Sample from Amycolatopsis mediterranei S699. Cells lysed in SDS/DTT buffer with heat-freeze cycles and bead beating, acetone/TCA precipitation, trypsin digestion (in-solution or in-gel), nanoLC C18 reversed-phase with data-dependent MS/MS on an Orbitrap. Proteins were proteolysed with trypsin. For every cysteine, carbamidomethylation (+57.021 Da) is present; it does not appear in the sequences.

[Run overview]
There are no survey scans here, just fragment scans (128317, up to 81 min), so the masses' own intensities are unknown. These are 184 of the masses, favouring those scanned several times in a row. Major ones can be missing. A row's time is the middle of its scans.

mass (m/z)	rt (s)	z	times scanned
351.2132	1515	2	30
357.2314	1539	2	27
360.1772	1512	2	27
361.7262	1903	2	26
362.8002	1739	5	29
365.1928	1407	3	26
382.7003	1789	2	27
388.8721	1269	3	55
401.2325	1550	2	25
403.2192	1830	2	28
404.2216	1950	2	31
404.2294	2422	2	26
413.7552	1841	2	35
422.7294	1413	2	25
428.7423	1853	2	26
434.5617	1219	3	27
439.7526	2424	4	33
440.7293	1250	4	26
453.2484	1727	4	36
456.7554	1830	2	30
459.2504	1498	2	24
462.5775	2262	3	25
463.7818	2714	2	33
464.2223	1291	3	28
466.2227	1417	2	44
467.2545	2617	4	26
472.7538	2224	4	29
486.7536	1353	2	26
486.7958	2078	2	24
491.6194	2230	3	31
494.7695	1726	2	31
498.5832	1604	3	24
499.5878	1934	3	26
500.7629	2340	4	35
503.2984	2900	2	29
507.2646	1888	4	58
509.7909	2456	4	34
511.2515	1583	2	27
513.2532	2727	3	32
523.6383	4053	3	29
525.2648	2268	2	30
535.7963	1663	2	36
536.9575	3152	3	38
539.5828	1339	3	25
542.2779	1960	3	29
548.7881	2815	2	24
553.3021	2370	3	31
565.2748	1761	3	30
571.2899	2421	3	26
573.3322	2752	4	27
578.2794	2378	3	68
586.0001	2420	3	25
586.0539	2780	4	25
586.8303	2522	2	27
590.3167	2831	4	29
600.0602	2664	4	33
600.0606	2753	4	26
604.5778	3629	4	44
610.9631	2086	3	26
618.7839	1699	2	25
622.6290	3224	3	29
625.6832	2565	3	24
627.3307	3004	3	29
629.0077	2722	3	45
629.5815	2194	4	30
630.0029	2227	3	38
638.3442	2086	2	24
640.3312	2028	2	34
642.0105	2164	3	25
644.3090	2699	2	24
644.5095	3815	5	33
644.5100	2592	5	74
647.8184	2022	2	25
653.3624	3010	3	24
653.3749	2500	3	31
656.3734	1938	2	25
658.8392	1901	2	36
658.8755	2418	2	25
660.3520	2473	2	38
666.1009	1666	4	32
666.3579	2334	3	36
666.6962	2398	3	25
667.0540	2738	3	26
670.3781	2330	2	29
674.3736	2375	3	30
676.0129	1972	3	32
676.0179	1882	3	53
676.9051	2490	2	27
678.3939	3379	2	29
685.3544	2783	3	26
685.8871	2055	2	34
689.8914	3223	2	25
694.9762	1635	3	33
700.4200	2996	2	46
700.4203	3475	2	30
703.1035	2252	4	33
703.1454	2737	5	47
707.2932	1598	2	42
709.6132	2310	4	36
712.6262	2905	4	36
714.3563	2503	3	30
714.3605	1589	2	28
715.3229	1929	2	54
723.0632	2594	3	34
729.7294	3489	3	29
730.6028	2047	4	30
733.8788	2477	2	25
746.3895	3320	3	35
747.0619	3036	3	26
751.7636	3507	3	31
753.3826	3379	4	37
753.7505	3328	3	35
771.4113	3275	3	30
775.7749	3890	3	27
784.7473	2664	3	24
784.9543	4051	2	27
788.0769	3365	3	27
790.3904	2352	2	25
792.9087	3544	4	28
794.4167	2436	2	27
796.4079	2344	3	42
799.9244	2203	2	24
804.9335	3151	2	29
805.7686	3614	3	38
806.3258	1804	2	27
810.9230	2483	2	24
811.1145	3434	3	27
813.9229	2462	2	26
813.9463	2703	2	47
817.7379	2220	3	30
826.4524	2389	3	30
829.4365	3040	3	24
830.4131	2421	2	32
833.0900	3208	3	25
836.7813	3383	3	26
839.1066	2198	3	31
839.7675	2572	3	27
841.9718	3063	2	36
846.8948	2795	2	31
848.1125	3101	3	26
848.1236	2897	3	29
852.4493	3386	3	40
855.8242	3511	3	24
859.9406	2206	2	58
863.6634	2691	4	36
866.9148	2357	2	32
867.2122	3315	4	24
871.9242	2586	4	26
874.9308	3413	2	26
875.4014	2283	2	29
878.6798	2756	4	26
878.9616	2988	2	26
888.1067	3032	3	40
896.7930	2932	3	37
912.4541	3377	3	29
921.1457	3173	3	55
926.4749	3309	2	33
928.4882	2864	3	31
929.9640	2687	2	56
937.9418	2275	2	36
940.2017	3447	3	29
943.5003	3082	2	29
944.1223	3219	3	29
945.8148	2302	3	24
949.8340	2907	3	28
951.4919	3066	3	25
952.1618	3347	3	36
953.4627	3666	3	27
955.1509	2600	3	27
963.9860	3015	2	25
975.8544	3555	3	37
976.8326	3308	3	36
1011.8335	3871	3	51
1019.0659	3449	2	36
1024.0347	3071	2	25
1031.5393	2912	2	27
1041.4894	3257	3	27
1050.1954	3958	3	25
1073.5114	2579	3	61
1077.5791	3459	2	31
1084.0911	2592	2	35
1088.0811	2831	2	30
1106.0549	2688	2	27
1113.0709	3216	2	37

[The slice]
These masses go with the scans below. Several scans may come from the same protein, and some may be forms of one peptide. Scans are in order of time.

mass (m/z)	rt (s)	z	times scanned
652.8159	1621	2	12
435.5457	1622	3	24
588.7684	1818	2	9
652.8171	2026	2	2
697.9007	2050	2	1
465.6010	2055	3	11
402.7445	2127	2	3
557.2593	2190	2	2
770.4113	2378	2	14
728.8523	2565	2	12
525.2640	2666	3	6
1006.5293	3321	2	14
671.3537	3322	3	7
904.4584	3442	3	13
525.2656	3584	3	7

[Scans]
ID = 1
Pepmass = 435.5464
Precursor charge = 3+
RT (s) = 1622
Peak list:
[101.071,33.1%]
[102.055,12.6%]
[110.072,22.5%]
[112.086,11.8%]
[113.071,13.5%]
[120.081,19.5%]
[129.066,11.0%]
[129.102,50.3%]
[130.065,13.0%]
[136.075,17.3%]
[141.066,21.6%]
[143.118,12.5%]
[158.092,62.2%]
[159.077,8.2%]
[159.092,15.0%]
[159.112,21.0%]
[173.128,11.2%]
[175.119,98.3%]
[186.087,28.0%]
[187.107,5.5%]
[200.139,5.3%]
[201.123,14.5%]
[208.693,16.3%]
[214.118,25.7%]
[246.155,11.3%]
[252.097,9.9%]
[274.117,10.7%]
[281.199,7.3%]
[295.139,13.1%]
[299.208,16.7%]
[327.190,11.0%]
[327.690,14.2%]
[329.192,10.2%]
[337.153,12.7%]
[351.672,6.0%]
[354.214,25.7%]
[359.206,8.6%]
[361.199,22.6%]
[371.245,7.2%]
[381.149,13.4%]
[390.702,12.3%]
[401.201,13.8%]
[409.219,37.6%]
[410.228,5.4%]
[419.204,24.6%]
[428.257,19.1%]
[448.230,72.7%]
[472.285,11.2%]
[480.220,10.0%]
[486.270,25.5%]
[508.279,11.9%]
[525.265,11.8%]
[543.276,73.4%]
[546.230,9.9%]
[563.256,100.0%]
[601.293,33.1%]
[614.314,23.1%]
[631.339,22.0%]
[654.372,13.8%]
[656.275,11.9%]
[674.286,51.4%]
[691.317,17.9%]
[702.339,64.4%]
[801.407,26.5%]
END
Annotated peaks: 175.119 = y(1)+ | 361.199 = y(2)+ | 448.230 = y(3)+ | 563.256 = y(4)+ | 691.317 = y(5)+ | 200.139 = b(2)+ | 299.208 = b(3)+ | 543.276 = b(5)+ | 614.314 = b(6)+ | 158.092 = y(1)-NH3+ | 546.230 = y(4)-NH3+ | 674.286 = y(5)-NH3+ | 337.153 = y(5)-H2O++ | 281.199 = b(3)-H2O+ | 525.265 = b(5)-H2O+ | 274.117 = SW internal | 101.071 = imm Q | 102.055 = imm E | 112.086 = imm R-NH3 | 159.092 = imm W
Call: KAVEDAQDSWR
Est. probability: 99%
From: 6-phosphogluconate dehydrogenase, decarboxylating (RAM_02020, A0A9R0NQT7)

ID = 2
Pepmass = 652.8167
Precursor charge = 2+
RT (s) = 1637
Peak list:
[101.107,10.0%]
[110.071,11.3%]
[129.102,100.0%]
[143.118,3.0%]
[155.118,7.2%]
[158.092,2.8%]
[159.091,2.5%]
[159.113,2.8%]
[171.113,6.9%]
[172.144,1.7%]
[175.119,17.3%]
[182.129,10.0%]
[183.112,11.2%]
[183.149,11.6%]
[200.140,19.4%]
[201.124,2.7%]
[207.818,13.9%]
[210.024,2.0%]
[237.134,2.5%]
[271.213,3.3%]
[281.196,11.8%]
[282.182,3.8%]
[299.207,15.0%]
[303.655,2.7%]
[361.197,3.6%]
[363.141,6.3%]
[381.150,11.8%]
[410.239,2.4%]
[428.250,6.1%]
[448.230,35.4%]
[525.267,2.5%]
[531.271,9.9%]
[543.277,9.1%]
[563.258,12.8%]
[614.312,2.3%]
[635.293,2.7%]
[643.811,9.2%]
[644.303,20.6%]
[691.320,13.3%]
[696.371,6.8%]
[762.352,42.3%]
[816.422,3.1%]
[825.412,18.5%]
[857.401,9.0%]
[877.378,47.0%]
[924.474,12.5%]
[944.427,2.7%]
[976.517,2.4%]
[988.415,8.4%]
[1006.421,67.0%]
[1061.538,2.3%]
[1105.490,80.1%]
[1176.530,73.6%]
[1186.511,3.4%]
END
The same neutral mass as scan 1, in a different charge state and at about the same time. Shared peaks include scan 1's b(3)+, b(5)+, b(6)+, y(1)+, y(2)+, y(3)+, y(4)+ and y(5)+.
Annotated peaks: 175.119 = y(1)+ | 361.197 = y(2)+ | 448.230 = y(3)+ | 563.258 = y(4)+ | 691.320 = y(5)+ | 762.352 = y(6)+ | 877.378 = y(7)+ | 1006.421 = y(8)+ | 1105.490 = y(9)+ | 1176.530 = y(10)+ | 200.140 = b(2)+ | 299.207 = b(3)+ | 428.250 = b(4)+ | 543.277 = b(5)+ | 614.312 = b(6)+ | 857.401 = b(8)+ | 944.427 = b(9)+ | 158.092 = y(1)-NH3+ | 988.415 = y(8)-H2O+ | 182.129 = b(2)-H2O+ | 183.112 = b(2)-NH3+ | 281.196 = b(3)-H2O+ | 282.182 = b(3)-NH3+ | 410.239 = b(4)-H2O+ | 525.267 = b(5)-H2O+ | 101.107 = a(1)+ | 172.144 = a(2)+ | 271.213 = a(3)+ | 643.811 = parent-H2O++ | 644.303 = parent-NH3++ | 143.118 = AV-CO internal | 171.113 = AV internal | 159.091 = imm W
Call: KAVEDAQDSWR
Est. probability: 99%
From: 6-phosphogluconate dehydrogenase, decarboxylating (RAM_02020, A0A9R0NQT7)
Likely co-fragmented peptide: DQHVETSVYAR/2 at m/z 652.81, with 381.150 = b(3)+ | 696.371 = y(6)+ | 825.412 = y(7)+ | 924.474 = y(8)+ | 1061.538 = y(9)+

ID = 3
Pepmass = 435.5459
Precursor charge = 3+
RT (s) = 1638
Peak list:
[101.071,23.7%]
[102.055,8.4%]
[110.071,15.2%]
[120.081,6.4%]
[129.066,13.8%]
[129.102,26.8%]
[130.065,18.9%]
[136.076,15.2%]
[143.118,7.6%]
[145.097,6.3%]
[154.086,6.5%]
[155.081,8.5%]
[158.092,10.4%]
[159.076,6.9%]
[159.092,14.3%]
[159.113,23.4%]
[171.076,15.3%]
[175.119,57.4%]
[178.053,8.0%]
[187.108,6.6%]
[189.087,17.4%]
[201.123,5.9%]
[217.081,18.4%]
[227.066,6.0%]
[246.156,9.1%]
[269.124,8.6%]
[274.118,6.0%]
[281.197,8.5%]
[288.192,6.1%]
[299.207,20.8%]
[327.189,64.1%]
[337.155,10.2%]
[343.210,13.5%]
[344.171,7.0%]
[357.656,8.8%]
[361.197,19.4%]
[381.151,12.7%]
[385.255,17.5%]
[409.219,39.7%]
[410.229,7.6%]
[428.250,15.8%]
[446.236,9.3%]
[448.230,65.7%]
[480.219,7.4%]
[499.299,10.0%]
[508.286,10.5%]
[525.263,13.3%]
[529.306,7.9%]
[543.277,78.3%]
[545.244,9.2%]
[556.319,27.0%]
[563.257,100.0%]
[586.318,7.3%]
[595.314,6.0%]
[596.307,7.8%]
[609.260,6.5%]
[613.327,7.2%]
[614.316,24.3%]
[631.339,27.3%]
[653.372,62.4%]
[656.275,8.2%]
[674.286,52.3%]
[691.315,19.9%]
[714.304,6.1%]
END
Same precursor as scan 1 and at about the same time. Recurring here: scan 1's b(3)+, b(5)+, b(6)+, y(1)+, y(2)+, y(3)+, y(4)+ and y(5)+.
Annotated peaks: 175.119 = y(1)+ | 361.197 = y(2)+ | 448.230 = y(3)+ | 563.257 = y(4)+ | 691.315 = y(5)+ | 299.207 = b(3)+ | 428.250 = b(4)+ | 543.277 = b(5)+ | 614.316 = b(6)+ | 158.092 = y(1)-NH3+ | 344.171 = y(2)-NH3+ | 545.244 = y(4)-H2O+ | 674.286 = y(5)-NH3+ | 337.155 = y(5)-H2O++ | 281.197 = b(3)-H2O+ | 525.263 = b(5)-H2O+ | 596.307 = b(6)-H2O+ | 586.318 = a(6)+ | 274.118 = SW internal | 101.071 = imm Q | 102.055 = imm E | 159.092 = imm W
Call: KAVEDAQDSWR
Est. probability: 99%
From: 6-phosphogluconate dehydrogenase, decarboxylating (RAM_02020, A0A9R0NQT7)
Likely co-fragmented peptide: DQHVETSVYAR/3 at m/z 435.54, with 246.156 = y(2)+ | 381.151 = b(3)+ | 409.219 = y(3)+ | 480.219 = b(4)+ | 508.286 = y(4)+ | 609.260 = b(5)+

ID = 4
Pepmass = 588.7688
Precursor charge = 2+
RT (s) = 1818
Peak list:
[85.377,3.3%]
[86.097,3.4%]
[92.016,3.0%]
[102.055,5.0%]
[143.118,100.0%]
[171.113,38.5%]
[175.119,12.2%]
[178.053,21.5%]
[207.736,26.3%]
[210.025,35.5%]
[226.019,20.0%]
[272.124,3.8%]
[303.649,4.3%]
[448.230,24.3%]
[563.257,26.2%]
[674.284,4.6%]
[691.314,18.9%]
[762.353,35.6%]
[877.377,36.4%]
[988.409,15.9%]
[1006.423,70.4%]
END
Relative to scan 3, the neutral mass is about 128.09 Da lighter. Recurring here: scan 3's y(1)+, y(3)+, y(4)+ and y(5)+. Moved by the same mass: that scan's b(3)+ to 171.113 (b(2)+ here).
Annotated peaks: 175.119 = y(1)+ | 448.230 = y(3)+ | 563.257 = y(4)+ | 691.314 = y(5)+ | 762.353 = y(6)+ | 877.377 = y(7)+ | 1006.423 = y(8)+ | 171.113 = b(2)+ | 674.284 = y(5)-NH3+ | 988.409 = y(8)-H2O+ | 143.118 = a(2)+ | 102.055 = imm E
Call: AVEDAQDSWR
Est. probability: 99%
From: 6-phosphogluconate dehydrogenase, decarboxylating (RAM_02020, A0A9R0NQT7)

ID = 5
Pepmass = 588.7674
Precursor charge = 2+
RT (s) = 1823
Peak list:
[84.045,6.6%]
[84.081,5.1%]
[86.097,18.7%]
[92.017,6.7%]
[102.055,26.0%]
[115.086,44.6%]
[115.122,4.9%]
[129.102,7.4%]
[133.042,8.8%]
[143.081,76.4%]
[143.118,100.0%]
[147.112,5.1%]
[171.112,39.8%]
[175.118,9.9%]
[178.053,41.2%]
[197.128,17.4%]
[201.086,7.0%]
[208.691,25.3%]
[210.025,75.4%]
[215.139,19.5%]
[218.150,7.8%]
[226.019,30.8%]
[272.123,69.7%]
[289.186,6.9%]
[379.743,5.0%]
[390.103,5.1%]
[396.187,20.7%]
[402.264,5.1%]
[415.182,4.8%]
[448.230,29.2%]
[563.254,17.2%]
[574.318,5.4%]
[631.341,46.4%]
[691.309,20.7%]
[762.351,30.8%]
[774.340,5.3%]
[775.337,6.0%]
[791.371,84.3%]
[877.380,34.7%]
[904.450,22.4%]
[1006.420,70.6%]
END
The same precursor as scan 4 and at about the same time. The peaks in common include scan 4's b(2)+, y(1)+, y(3)+, y(4)+, y(5)+, y(6)+, y(7)+ and y(8)+.
Annotated peaks: 175.118 = y(1)+ | 448.230 = y(3)+ | 563.254 = y(4)+ | 691.309 = y(5)+ | 762.351 = y(6)+ | 877.380 = y(7)+ | 1006.420 = y(8)+ | 171.112 = b(2)+ | 415.182 = b(4)+ | 143.118 = a(2)+ | 84.045 = imm E-H2O | 102.055 = imm E
Call: AVEDAQDSWR
Est. probability: 99%
From: 6-phosphogluconate dehydrogenase, decarboxylating (RAM_02020, A0A9R0NQT7)
Likely co-fragmented peptide: AAEICGGDLAAK/2 at m/z 588.29, with 143.081 = b(2)+ | 147.112 = y(1)+ | 218.150 = y(2)+ | 272.123 = b(3)+ | 289.186 = y(3)+ | 574.318 = y(6)+ | 631.341 = y(7)+ | 791.371 = y(8)+ | 904.450 = y(9)+

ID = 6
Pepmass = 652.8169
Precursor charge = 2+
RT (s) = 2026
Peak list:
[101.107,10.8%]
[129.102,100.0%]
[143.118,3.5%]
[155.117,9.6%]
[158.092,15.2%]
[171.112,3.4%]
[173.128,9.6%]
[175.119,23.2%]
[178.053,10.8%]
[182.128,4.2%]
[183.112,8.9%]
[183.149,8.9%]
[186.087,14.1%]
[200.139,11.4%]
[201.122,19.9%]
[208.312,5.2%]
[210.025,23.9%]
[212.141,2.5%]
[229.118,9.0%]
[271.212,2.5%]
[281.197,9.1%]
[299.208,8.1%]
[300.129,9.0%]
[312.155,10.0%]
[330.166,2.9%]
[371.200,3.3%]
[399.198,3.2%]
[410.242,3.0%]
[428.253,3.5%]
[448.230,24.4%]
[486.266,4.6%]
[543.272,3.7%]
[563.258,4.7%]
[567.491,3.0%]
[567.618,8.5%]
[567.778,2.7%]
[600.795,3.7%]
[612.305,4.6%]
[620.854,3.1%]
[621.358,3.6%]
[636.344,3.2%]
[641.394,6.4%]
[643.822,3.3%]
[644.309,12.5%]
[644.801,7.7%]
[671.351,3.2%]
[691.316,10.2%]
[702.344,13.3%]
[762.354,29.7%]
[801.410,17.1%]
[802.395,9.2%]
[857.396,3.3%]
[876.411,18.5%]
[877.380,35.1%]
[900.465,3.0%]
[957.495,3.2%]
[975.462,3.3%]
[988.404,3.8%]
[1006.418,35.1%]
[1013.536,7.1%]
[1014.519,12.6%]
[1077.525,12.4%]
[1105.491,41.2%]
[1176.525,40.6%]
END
Same precursor as scan 2, but 6 min later. Shared peaks include that scan's y(3)+, y(4)+, y(5)+, y(6)+, y(7)+, y(8)+, y(9)+ and y(10)+.
Annotated peaks: 175.119 = y(1)+ | 448.230 = y(3)+ | 563.258 = y(4)+ | 691.316 = y(5)+ | 762.354 = y(6)+ | 877.380 = y(7)+ | 1006.418 = y(8)+ | 1105.491 = y(9)+ | 1176.525 = y(10)+ | 200.139 = b(2)+ | 299.208 = b(3)+ | 428.253 = b(4)+ | 543.272 = b(5)+ | 857.396 = b(8)+ | 158.092 = y(1)-NH3+ | 988.404 = y(8)-H2O+ | 182.128 = b(2)-H2O+ | 183.112 = b(2)-NH3+ | 281.197 = b(3)-H2O+ | 410.242 = b(4)-H2O+ | 101.107 = a(1)+ | 271.212 = a(3)+ | 644.309 = parent-NH3++ | 143.118 = AV-CO internal | 171.112 = AV internal | 201.122 = VE-CO internal | 229.118 = VE internal
Call: KAVEDAQDSWR
Est. probability: 99%
From: 6-phosphogluconate dehydrogenase, decarboxylating (RAM_02020, A0A9R0NQT7)

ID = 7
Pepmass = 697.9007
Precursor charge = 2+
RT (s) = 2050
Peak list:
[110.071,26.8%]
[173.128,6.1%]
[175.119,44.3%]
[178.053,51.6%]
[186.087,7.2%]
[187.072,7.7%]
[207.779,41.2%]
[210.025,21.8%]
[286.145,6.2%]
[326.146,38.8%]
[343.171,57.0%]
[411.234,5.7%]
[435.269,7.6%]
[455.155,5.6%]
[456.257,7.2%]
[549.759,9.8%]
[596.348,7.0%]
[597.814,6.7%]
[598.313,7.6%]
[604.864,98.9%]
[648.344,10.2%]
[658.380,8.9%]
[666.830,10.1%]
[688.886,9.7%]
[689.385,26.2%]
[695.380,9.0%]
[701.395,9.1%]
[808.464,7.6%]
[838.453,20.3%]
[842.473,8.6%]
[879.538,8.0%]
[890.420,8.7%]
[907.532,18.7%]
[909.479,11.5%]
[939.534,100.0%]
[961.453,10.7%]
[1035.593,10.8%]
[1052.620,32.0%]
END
Annotated peaks: 175.119 = y(1)+ | 842.473 = y(8)+ | 939.534 = y(9)+ | 1052.620 = y(10)+ | 604.864 = y(11)++ | 187.072 = b(2)+ | 343.171 = b(3)+ | 456.257 = b(4)+ | 695.380 = b(7)+ | 808.464 = b(8)+ | 907.532 = b(9)+ | 1035.593 = b(10)+ | 596.348 = y(11)-NH3++ | 326.146 = b(3)-NH3+ | 879.538 = a(9)+ | 688.886 = parent-H2O++ | 689.385 = parent-NH3++ | 186.087 = QG internal
Call: ADRLPAALVQGQR
Est. probability: 99%
From: 6-phosphogluconate dehydrogenase, decarboxylating (RAM_02020, A0A9R0NQT7)

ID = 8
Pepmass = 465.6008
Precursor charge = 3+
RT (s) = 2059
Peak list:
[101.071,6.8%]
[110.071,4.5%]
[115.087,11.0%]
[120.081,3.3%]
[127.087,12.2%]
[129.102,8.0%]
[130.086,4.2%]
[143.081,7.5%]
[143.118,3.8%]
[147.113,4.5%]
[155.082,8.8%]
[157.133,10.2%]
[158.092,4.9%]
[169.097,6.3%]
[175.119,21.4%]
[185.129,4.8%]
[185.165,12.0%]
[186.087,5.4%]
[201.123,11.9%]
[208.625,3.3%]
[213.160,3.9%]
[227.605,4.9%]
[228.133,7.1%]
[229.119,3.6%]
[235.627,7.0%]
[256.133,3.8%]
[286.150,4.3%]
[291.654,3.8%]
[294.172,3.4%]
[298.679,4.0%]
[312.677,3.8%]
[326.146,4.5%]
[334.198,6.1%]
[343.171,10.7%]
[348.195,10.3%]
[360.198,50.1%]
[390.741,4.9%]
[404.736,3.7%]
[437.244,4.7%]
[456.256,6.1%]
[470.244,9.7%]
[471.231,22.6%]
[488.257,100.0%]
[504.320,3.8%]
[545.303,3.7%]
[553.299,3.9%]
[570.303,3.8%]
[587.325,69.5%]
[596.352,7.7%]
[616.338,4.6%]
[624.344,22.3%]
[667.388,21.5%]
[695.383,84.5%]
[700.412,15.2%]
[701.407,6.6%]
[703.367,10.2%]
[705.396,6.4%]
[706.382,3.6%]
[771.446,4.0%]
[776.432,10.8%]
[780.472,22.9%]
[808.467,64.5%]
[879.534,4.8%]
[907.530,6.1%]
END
The same neutral mass as scan 7, at another charge and at about the same time. Shared peaks include scan 7's b(3)+, b(4)+, b(7)+, b(8)+, b(9)+ and y(1)+.
Annotated peaks: 175.119 = y(1)+ | 360.198 = y(3)+ | 488.257 = y(4)+ | 587.325 = y(5)+ | 700.412 = y(6)+ | 771.446 = y(7)+ | 343.171 = b(3)+ | 456.256 = b(4)+ | 624.344 = b(6)+ | 312.677 = b(6)++ | 695.383 = b(7)+ | 348.195 = b(7)++ | 808.467 = b(8)+ | 404.736 = b(8)++ | 907.530 = b(9)+ | 158.092 = y(1)-NH3+ | 286.150 = y(2)-NH3+ | 470.244 = y(4)-H2O+ | 471.231 = y(4)-NH3+ | 570.303 = y(5)-NH3+ | 596.352 = y(11)-NH3++ | 326.146 = b(3)-NH3+ | 667.388 = a(7)+ | 780.472 = a(8)+ | 879.534 = a(9)+ | 115.087 = AA-CO internal | 143.081 = AA internal | 157.133 = AL-CO internal | 169.097 = PA internal | 185.129 = AL internal | 185.165 = LV-CO internal | 186.087 = QG internal | 213.160 = LV internal | 228.133 = VQ internal | 101.071 = imm Q
Call: ADRLPAALVQGQR
Est. probability: 99%
From: 6-phosphogluconate dehydrogenase, decarboxylating (RAM_02020, A0A9R0NQT7)

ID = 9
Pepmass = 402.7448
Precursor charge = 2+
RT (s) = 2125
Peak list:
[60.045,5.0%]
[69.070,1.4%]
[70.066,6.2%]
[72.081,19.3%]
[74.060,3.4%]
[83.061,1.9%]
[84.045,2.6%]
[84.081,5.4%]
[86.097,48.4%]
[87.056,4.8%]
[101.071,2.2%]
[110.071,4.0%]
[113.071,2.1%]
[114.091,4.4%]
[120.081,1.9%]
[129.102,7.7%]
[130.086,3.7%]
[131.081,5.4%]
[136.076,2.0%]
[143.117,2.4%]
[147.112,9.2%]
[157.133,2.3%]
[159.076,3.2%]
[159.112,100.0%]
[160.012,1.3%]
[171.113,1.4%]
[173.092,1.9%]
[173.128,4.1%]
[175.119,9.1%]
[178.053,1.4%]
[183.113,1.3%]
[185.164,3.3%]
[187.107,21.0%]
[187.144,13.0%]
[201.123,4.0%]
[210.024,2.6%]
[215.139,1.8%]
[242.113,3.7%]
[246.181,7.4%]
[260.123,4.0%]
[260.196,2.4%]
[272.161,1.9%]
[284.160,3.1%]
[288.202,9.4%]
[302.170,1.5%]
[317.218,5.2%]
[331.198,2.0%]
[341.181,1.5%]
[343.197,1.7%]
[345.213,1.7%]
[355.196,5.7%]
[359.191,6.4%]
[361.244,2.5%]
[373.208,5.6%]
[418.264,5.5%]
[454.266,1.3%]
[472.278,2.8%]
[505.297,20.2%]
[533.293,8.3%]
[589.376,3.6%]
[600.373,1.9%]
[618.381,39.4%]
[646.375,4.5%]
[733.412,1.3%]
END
Annotated peaks: 147.112 = y(1)+ | 246.181 = y(2)+ | 317.218 = y(3)+ | 418.264 = y(4)+ | 505.297 = y(5)+ | 618.381 = y(6)+ | 187.107 = b(2)+ | 129.102 = y(1)-H2O+ | 130.086 = y(1)-NH3+ | 201.123 = y(4)-NH3++ | 600.373 = y(6)-H2O+ | 60.045 = a(1)+ | 159.112 = a(2)+ | 143.117 = AV-CO internal | 171.113 = AV internal | 173.092 = TA internal | 242.113 = STA-H2O internal | 260.123 = STA internal | 272.161 = TAV internal | 284.160 = IST-H2O internal | 302.170 = IST internal | 359.191 = STAV internal | 373.208 = ISTA internal | 72.081 = imm V | 74.060 = imm T | 84.081 = imm K-NH3 | 86.097 = imm L/I
Call: SVISTAVK
Est. probability: 99%
From: 6-phosphogluconate dehydrogenase, decarboxylating (RAM_02020, A0A9R0NQT7)

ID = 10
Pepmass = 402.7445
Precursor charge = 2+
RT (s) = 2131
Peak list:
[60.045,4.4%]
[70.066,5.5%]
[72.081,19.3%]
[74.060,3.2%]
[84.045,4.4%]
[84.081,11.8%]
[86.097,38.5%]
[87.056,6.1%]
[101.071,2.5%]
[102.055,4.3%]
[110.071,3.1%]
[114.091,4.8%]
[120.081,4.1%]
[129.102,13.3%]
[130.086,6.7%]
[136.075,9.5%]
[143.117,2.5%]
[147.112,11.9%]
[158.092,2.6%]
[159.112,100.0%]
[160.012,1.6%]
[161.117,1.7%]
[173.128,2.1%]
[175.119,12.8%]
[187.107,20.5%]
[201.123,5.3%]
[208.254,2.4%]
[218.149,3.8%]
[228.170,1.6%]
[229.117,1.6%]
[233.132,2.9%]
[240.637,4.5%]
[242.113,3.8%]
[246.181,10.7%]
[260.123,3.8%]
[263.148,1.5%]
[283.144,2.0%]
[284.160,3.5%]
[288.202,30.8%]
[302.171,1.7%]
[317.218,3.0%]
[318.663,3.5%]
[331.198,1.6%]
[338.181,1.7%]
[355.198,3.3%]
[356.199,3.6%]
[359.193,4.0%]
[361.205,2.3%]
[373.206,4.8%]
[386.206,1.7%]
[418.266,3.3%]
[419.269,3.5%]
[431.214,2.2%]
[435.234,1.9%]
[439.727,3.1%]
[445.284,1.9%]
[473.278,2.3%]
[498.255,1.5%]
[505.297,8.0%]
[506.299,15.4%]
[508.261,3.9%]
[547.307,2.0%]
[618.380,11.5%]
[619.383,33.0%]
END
The same precursor as scan 9 and at about the same time. Recurring here: scan 9's b(2)+, y(1)+, y(2)+, y(3)+, y(4)+, y(5)+ and y(6)+.
Annotated peaks: 147.112 = y(1)+ | 246.181 = y(2)+ | 317.218 = y(3)+ | 418.266 = y(4)+ | 505.297 = y(5)+ | 618.380 = y(6)+ | 187.107 = b(2)+ | 129.102 = y(1)-H2O+ | 130.086 = y(1)-NH3+ | 228.170 = y(2)-H2O+ | 201.123 = y(4)-NH3++ | 60.045 = a(1)+ | 159.112 = a(2)+ | 242.113 = STA-H2O internal | 260.123 = STA internal | 284.160 = IST-H2O internal | 302.171 = IST internal | 359.193 = STAV internal | 373.206 = ISTA internal | 72.081 = imm V | 74.060 = imm T | 84.081 = imm K-NH3 | 86.097 = imm L/I
Call: SVISTAVK
Est. probability: 99%
From: 6-phosphogluconate dehydrogenase, decarboxylating (RAM_02020, A0A9R0NQT7)

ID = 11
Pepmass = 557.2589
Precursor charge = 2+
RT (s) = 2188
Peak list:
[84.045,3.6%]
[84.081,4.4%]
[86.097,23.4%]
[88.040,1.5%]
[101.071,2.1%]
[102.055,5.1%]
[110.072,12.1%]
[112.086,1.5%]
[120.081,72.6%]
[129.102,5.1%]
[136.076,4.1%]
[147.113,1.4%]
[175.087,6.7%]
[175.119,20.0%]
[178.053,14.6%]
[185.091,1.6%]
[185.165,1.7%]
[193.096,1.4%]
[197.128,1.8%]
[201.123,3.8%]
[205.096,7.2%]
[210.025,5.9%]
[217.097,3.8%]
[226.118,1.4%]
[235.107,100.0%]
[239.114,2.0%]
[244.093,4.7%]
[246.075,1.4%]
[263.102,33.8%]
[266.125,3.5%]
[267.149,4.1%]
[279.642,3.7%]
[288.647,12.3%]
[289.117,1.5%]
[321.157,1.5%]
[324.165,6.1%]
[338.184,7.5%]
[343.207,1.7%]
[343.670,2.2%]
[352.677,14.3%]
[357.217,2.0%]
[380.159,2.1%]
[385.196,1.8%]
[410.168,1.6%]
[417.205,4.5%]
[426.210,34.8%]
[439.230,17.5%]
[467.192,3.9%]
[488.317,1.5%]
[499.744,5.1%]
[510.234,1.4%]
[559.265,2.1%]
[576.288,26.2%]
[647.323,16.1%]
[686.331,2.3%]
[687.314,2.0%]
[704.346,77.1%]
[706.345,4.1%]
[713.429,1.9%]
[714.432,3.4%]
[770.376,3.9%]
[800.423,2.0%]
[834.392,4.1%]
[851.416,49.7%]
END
Annotated peaks: 175.119 = y(1)+ | 338.184 = y(2)+ | 439.230 = y(3)+ | 576.288 = y(4)+ | 288.647 = y(4)++ | 647.323 = y(5)+ | 324.165 = y(5)++ | 704.346 = y(6)+ | 352.677 = y(6)++ | 851.416 = y(7)+ | 426.210 = y(7)++ | 499.744 = y(8)++ | 263.102 = b(2)+ | 410.168 = b(3)+ | 467.192 = b(4)+ | 321.157 = y(2)-NH3+ | 559.265 = y(4)-NH3+ | 279.642 = y(4)-H2O++ | 686.331 = y(6)-H2O+ | 687.314 = y(6)-NH3+ | 343.670 = y(6)-H2O++ | 834.392 = y(7)-NH3+ | 417.205 = y(7)-H2O++ | 88.040 = a(1)+ | 235.107 = a(2)+ | 205.096 = FG internal | 239.114 = HT internal | 266.125 = GAH internal | 110.072 = imm H | 112.086 = imm R-NH3 | 120.081 = imm F | 136.076 = imm Y
Call: DFFGAHTYR
Est. probability: 99%
From: 6-phosphogluconate dehydrogenase, decarboxylating (RAM_02020, A0A9R0NQT7)

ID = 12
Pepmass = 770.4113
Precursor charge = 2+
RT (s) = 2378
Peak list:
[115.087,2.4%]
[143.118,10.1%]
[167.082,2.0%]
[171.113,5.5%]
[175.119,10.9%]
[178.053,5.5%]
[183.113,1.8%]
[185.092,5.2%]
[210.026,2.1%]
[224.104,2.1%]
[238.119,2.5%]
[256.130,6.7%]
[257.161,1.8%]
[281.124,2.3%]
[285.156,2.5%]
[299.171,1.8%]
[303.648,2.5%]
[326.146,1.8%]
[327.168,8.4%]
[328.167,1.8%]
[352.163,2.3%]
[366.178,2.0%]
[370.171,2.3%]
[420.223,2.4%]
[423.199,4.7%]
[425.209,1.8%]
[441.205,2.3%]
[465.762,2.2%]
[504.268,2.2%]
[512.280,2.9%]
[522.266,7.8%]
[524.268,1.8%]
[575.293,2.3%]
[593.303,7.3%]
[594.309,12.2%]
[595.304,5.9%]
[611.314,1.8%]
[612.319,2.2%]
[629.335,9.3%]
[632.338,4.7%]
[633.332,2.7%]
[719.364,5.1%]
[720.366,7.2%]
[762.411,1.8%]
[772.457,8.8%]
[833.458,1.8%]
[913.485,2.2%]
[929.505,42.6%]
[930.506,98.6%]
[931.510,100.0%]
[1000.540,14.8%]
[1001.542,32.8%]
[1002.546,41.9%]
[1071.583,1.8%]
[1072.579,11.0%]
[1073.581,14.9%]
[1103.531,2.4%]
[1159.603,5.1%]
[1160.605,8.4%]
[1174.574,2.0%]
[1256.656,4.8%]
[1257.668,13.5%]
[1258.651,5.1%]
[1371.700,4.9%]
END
Annotated peaks: 175.119 = y(1)+ | 632.338 = y(6)+ | 719.364 = y(7)+ | 929.505 = y(9)+ | 1000.540 = y(10)+ | 1071.583 = y(11)+ | 171.113 = b(2)+ | 285.156 = b(4)+ | 611.314 = b(8)+ | 522.266 = b(7)-H2O+ | 593.303 = b(8)-H2O+ | 143.118 = a(2)+ | 257.161 = a(4)+
Call: GLGGPSAAPLSGASLER
Est. probability: 99%
From: 6-phosphogluconate dehydrogenase, decarboxylating (RAM_02020, A0A9R0NQT7)

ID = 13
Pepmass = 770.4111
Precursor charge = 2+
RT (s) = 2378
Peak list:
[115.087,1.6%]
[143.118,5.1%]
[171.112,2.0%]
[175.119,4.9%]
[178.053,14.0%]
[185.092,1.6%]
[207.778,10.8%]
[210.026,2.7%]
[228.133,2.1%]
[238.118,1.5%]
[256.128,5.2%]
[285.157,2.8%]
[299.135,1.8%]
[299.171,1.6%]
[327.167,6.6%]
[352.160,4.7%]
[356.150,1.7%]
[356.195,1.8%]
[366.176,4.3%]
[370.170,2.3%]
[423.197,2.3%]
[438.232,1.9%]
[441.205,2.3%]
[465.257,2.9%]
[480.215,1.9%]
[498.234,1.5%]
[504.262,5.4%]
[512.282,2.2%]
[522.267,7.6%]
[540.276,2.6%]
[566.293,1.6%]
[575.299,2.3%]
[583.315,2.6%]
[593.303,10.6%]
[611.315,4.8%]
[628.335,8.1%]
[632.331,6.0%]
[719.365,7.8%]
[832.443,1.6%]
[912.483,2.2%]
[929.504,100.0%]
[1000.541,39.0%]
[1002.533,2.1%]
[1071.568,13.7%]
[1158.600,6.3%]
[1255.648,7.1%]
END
Same precursor as scan 12 and at about the same time. The peaks in common include scan 12's b(4)+, b(8)+, y(1)+, y(6)+, y(7)+, y(9)+, y(10)+ and y(11)+.
Annotated peaks: 175.119 = y(1)+ | 632.331 = y(6)+ | 719.365 = y(7)+ | 832.443 = y(8)+ | 929.504 = y(9)+ | 465.257 = y(9)++ | 1000.541 = y(10)+ | 1071.568 = y(11)+ | 1158.600 = y(12)+ | 1255.648 = y(13)+ | 628.335 = y(13)++ | 171.112 = b(2)+ | 228.133 = b(3)+ | 285.157 = b(4)+ | 540.276 = b(7)+ | 611.315 = b(8)+ | 912.483 = y(9)-NH3+ | 522.267 = b(7)-H2O+ | 593.303 = b(8)-H2O+ | 143.118 = a(2)+ | 512.282 = a(7)+ | 583.315 = a(8)+ | 185.092 = PS internal | 238.118 = PSA-H2O internal | 256.128 = PSA internal | 299.135 = GGPS internal | 327.167 = PSAA internal
Call: GLGGPSAAPLSGASLER
Est. probability: 99%
From: 6-phosphogluconate dehydrogenase, decarboxylating (RAM_02020, A0A9R0NQT7)

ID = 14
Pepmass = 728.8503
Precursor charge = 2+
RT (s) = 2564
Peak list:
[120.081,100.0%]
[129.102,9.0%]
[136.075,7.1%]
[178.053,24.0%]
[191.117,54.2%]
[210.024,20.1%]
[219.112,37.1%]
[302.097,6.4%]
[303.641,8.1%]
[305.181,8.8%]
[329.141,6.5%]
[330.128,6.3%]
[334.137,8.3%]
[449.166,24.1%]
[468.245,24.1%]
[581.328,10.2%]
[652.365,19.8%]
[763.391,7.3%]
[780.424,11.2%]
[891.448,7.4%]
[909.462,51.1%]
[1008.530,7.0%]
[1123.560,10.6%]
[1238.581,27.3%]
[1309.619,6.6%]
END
Annotated peaks: 305.181 = y(3)+ | 468.245 = y(4)+ | 581.328 = y(5)+ | 652.365 = y(6)+ | 780.424 = y(7)+ | 909.462 = y(8)+ | 1008.530 = y(9)+ | 1123.560 = y(10)+ | 1238.581 = y(11)+ | 1309.619 = y(12)+ | 219.112 = b(2)+ | 334.137 = b(3)+ | 449.166 = b(4)+ | 129.102 = y(1)-H2O+ | 763.391 = y(7)-NH3+ | 891.448 = y(8)-H2O+ | 191.117 = a(2)+ | 302.097 = ADD internal | 330.128 = DDV internal | 120.081 = imm F | 136.075 = imm Y
Call: FADDVEQALYASK
Est. probability: 99%
From: 6-phosphogluconate dehydrogenase, decarboxylating (RAM_02020, A0A9R0NQT7)

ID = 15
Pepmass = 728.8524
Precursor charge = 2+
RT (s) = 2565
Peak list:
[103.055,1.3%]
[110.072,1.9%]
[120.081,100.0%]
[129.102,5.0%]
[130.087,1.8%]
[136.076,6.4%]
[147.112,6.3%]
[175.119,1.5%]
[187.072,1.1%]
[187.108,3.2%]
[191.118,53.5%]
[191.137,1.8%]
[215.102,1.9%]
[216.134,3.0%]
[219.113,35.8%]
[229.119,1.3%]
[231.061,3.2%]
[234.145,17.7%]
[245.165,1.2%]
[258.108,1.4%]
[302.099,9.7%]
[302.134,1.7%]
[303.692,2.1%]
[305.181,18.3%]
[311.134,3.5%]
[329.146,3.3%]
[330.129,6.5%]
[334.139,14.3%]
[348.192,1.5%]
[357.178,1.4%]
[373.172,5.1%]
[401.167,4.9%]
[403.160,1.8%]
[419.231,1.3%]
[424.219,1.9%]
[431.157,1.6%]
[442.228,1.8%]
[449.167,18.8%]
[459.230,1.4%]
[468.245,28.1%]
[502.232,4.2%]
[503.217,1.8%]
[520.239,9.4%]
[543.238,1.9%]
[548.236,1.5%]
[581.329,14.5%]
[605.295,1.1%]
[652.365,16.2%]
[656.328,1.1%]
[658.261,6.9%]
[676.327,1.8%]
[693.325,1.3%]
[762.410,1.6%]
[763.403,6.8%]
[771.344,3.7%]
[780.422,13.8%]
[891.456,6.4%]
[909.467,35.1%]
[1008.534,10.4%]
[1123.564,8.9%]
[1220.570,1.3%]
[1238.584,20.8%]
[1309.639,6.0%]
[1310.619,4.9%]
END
Same precursor as scan 14 and at about the same time. The peaks in common include scan 14's y(4)+, y(5)+, y(6)+, y(7)+, y(8)+, y(9)+, y(10)+ and y(11)+.
Annotated peaks: 147.112 = y(1)+ | 234.145 = y(2)+ | 305.181 = y(3)+ | 468.245 = y(4)+ | 581.329 = y(5)+ | 652.365 = y(6)+ | 780.422 = y(7)+ | 909.467 = y(8)+ | 1008.534 = y(9)+ | 1123.564 = y(10)+ | 1238.584 = y(11)+ | 219.113 = b(2)+ | 334.139 = b(3)+ | 449.167 = b(4)+ | 548.236 = b(5)+ | 129.102 = y(1)-H2O+ | 130.087 = y(1)-NH3+ | 216.134 = y(2)-H2O+ | 762.410 = y(7)-H2O+ | 763.403 = y(7)-NH3+ | 891.456 = y(8)-H2O+ | 1220.570 = y(11)-H2O+ | 431.157 = b(4)-H2O+ | 191.118 = a(2)+ | 520.239 = a(5)+ | 187.072 = AD internal | 187.108 = DV-CO internal | 215.102 = DV internal | 229.119 = VE internal | 231.061 = DD internal | 258.108 = EQ internal | 302.099 = ADD internal | 311.134 = EQA-H2O internal | 329.146 = EQA internal | 330.129 = DDV internal | 348.192 = ALY internal | 357.178 = VEQ internal | 401.167 = ADDV internal | 419.231 = ALYA internal | 442.228 = EQAL internal | 120.081 = imm F | 136.076 = imm Y
Call: FADDVEQALYASK
Est. probability: 99%
From: 6-phosphogluconate dehydrogenase, decarboxylating (RAM_02020, A0A9R0NQT7)

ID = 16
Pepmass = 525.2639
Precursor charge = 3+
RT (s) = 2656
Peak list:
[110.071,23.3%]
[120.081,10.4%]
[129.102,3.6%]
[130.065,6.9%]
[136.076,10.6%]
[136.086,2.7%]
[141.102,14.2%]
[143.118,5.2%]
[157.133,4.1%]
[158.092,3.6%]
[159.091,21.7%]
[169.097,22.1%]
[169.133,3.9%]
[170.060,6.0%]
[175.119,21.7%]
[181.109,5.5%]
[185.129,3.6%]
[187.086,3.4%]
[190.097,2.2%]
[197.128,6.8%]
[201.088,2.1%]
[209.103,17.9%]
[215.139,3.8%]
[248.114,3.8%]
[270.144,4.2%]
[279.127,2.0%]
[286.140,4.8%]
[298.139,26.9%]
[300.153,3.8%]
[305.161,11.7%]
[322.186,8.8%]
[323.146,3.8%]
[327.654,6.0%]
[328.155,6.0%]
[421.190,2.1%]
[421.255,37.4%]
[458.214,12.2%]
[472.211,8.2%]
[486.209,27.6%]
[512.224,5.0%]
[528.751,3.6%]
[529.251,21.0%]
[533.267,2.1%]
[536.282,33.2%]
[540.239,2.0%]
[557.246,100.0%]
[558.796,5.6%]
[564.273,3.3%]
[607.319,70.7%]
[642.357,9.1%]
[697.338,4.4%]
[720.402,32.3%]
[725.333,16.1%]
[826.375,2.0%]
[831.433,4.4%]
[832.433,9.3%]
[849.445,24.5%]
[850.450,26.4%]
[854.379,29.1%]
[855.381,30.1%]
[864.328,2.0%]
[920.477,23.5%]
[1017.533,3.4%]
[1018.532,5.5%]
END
Annotated peaks: 175.119 = y(1)+ | 322.186 = y(2)+ | 421.255 = y(3)+ | 536.282 = y(4)+ | 607.319 = y(5)+ | 720.402 = y(6)+ | 849.445 = y(7)+ | 920.477 = y(8)+ | 1017.533 = y(9)+ | 209.103 = b(2)+ | 323.146 = b(4)+ | 486.209 = b(5)+ | 557.246 = b(6)+ | 279.127 = b(6)++ | 327.654 = b(7)++ | 725.333 = b(8)+ | 854.379 = b(9)+ | 158.092 = y(1)-NH3+ | 305.161 = y(2)-NH3+ | 831.433 = y(7)-H2O+ | 248.114 = b(3)-H2O+ | 181.109 = a(2)+ | 458.214 = a(5)+ | 529.251 = a(6)+ | 697.338 = a(8)+ | 141.102 = AP-CO internal | 157.133 = IA-CO internal | 169.097 = AP internal | 185.129 = IA internal | 201.088 = AE internal | 286.140 = ADV internal | 298.139 = PAE internal | 300.153 = IAD internal | 110.071 = imm H | 120.081 = imm F | 136.076 = imm Y | 850.450 = y(7)+ isotope | 855.381 = b(9)+ isotope
Call: HAGGYAPAEIADVFR
Est. probability: 99%
From: 6-phosphogluconate dehydrogenase, decarboxylating (RAM_02020, A0A9R0NQT7)

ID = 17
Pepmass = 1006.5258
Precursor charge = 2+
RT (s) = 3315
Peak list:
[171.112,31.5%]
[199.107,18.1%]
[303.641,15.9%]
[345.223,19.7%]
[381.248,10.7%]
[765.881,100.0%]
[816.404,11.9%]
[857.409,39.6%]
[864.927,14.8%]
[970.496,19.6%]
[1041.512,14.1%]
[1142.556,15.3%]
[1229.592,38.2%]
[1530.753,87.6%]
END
Annotated peaks: 345.223 = y(3)+ | 857.409 = y(7)+ | 970.496 = y(8)+ | 1530.753 = y(14)+ | 765.881 = y(14)++ | 816.404 = y(15)++ | 864.927 = y(16)++ | 171.112 = b(2)+ | 381.248 = b(4)+ | 199.107 = PT internal
Call: LGIPTPGFSTALAYYDGLR
Est. probability: 90%
From: 6-phosphogluconate dehydrogenase, decarboxylating (RAM_02020, A0A9R0NQT7)

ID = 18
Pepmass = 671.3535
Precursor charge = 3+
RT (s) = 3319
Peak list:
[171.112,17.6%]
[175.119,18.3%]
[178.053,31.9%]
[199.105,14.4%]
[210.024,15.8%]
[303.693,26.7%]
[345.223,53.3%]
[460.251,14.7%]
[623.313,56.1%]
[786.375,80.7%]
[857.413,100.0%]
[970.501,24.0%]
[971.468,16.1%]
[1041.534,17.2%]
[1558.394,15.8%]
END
The same neutral mass as scan 17, at another charge and at about the same time. Recurring here: scan 17's b(2)+, y(3)+, y(7)+ and y(8)+.
Annotated peaks: 175.119 = y(1)+ | 345.223 = y(3)+ | 460.251 = y(4)+ | 623.313 = y(5)+ | 786.375 = y(6)+ | 857.413 = y(7)+ | 970.501 = y(8)+ | 1041.534 = y(9)+ | 171.112 = b(2)+ | 199.105 = PT internal
Call: LGIPTPGFSTALAYYDGLR
Est. probability: 99%
From: 6-phosphogluconate dehydrogenase, decarboxylating (RAM_02020, A0A9R0NQT7)

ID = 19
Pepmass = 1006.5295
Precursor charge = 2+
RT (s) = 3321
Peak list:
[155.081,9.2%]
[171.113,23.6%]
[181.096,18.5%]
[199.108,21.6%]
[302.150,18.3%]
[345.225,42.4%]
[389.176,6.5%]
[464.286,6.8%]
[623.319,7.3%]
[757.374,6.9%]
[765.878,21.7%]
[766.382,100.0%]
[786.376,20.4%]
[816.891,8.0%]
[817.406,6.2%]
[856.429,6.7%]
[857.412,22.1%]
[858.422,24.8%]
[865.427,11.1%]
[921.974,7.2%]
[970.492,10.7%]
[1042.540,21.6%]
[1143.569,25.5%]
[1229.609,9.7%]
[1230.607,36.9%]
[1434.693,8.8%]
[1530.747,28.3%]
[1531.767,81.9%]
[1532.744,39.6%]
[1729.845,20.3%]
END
Same neutral mass as scan 18, at another charge and at about the same time. Recurring here: that scan's b(2)+, y(3)+, y(5)+, y(6)+, y(7)+ and y(8)+.
Annotated peaks: 345.225 = y(3)+ | 623.319 = y(5)+ | 786.376 = y(6)+ | 857.412 = y(7)+ | 970.492 = y(8)+ | 1229.609 = y(11)+ | 1530.747 = y(14)+ | 765.878 = y(14)++ | 171.113 = b(2)+ | 1042.540 = b(11)+ | 757.374 = y(14)-NH3++ | 856.429 = y(16)-NH3++ | 464.286 = b(5)-H2O+ | 302.150 = PGF internal
Call: LGIPTPGFSTALAYYDGLR
Est. probability: 90%
From: 6-phosphogluconate dehydrogenase, decarboxylating (RAM_02020, A0A9R0NQT7)

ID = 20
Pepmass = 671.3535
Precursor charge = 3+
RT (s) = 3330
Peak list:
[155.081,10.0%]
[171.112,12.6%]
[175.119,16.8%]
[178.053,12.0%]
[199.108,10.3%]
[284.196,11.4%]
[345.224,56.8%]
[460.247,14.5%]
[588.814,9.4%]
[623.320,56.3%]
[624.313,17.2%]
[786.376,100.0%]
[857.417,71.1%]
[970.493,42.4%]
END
Same precursor as scan 18 and at about the same time. Shared peaks include that scan's b(2)+, y(1)+, y(3)+, y(4)+, y(5)+, y(6)+, y(7)+ and y(8)+.
Annotated peaks: 175.119 = y(1)+ | 345.224 = y(3)+ | 460.247 = y(4)+ | 623.320 = y(5)+ | 786.376 = y(6)+ | 857.417 = y(7)+ | 970.493 = y(8)+ | 171.112 = b(2)+ | 284.196 = b(3)+ | 155.081 = PG internal | 199.108 = PT internal
Call: LGIPTPGFSTALAYYDGLR
Est. probability: 99%
From: 6-phosphogluconate dehydrogenase, decarboxylating (RAM_02020, A0A9R0NQT7)

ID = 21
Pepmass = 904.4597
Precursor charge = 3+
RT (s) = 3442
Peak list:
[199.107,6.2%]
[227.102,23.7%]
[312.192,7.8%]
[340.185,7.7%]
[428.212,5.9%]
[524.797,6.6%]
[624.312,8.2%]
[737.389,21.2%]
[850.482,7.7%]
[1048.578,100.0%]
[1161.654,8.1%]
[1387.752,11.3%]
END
Annotated peaks: 624.312 = y(6)+ | 737.389 = y(7)+ | 850.482 = y(8)+ | 1048.578 = y(10)+ | 524.797 = y(10)++ | 1161.654 = y(11)+ | 1387.752 = y(13)+ | 199.107 = PT internal | 227.102 = EP internal | 312.192 = LPT internal | 340.185 = PEL internal
Call: FLNDITAAYADEPELPTLLTSGGFR
Est. probability: 90%
From: 6-phosphogluconate dehydrogenase, decarboxylating (RAM_02020, A0A9R0NQT7)

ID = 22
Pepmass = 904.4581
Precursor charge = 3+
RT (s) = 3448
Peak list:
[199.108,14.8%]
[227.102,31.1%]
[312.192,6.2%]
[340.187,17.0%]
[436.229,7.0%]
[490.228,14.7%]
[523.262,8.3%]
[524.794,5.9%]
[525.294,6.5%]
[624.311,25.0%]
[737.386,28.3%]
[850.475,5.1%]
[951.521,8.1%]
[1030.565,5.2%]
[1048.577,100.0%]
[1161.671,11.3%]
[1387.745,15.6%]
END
Same precursor as scan 21 and at about the same time. The peaks in common include that scan's y(6)+, y(7)+, y(8)+, y(10)+, y(10)++, y(11)+ and y(13)+.
Annotated peaks: 436.229 = y(4)+ | 523.262 = y(5)+ | 624.311 = y(6)+ | 737.386 = y(7)+ | 850.475 = y(8)+ | 951.521 = y(9)+ | 1048.577 = y(10)+ | 524.794 = y(10)++ | 1161.671 = y(11)+ | 1387.745 = y(13)+ | 490.228 = b(4)+ | 1030.565 = y(10)-H2O+ | 199.108 = PT internal | 227.102 = EP internal | 312.192 = LPT internal | 340.187 = PEL internal | 525.294 = y(10)++ isotope
Call: FLNDITAAYADEPELPTLLTSGGFR
Est. probability: 90%
From: 6-phosphogluconate dehydrogenase, decarboxylating (RAM_02020, A0A9R0NQT7)

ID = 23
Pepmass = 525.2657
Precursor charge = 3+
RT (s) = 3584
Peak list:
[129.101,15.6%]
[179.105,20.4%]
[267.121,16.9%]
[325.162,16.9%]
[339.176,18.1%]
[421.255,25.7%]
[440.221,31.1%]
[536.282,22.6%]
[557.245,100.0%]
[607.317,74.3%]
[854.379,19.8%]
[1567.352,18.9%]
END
Same precursor as scan 16, but 15 min later. The peaks in common include that scan's b(6)+, b(9)+, y(3)+, y(4)+ and y(5)+.
Annotated peaks: 421.255 = y(3)+ | 536.282 = y(4)+ | 607.317 = y(5)+ | 557.245 = b(6)+ | 854.379 = b(9)+
Call: HAGGYAPAEIADVFR
Est. probability: 90%
From: 6-phosphogluconate dehydrogenase, decarboxylating (RAM_02020, A0A9R0NQT7)

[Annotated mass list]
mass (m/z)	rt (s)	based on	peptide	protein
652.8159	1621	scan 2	KAVEDAQDSWR	6-phosphogluconate dehydrogenase, decarboxylating (A0A9R0NQT7)
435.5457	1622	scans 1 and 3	KAVEDAQDSWR	6-phosphogluconate dehydrogenase, decarboxylating (A0A9R0NQT7)
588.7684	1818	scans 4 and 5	AVEDAQDSWR	6-phosphogluconate dehydrogenase, decarboxylating (A0A9R0NQT7)
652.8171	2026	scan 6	KAVEDAQDSWR	6-phosphogluconate dehydrogenase, decarboxylating (A0A9R0NQT7)
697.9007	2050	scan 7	ADRLPAALVQGQR	6-phosphogluconate dehydrogenase, decarboxylating (A0A9R0NQT7)
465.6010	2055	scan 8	ADRLPAALVQGQR	6-phosphogluconate dehydrogenase, decarboxylating (A0A9R0NQT7)
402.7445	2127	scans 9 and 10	SVISTAVK	6-phosphogluconate dehydrogenase, decarboxylating (A0A9R0NQT7)
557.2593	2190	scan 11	DFFGAHTYR	6-phosphogluconate dehydrogenase, decarboxylating (A0A9R0NQT7)
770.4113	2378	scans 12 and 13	GLGGPSAAPLSGASLER	6-phosphogluconate dehydrogenase, decarboxylating (A0A9R0NQT7)
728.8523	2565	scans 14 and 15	FADDVEQALYASK	6-phosphogluconate dehydrogenase, decarboxylating (A0A9R0NQT7)
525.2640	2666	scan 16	HAGGYAPAEIADVFR	6-phosphogluconate dehydrogenase, decarboxylating (A0A9R0NQT7)
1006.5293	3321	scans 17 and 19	LGIPTPGFSTALAYYDGLR	6-phosphogluconate dehydrogenase, decarboxylating (A0A9R0NQT7)
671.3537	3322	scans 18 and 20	LGIPTPGFSTALAYYDGLR	6-phosphogluconate dehydrogenase, decarboxylating (A0A9R0NQT7)
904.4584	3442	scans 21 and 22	FLNDITAAYADEPELPTLLTSGGFR	6-phosphogluconate dehydrogenase, decarboxylating (A0A9R0NQT7)
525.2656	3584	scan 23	HAGGYAPAEIADVFR	6-phosphogluconate dehydrogenase, decarboxylating (A0A9R0NQT7)

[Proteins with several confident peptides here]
- Scans 1, 2, 3, 4, 5, 6, 7, 8, 9, 10, 11, 12, 13, 14, 15, 16, 17, 18, 19, 20, 21, 22 and 23: 10 peptides of 6-phosphogluconate dehydrogenase, decarboxylating (RAM_02020, A0A9R0NQT7). These scans cover residues 207-221, 303-332 and 373-457 of its 479 residues.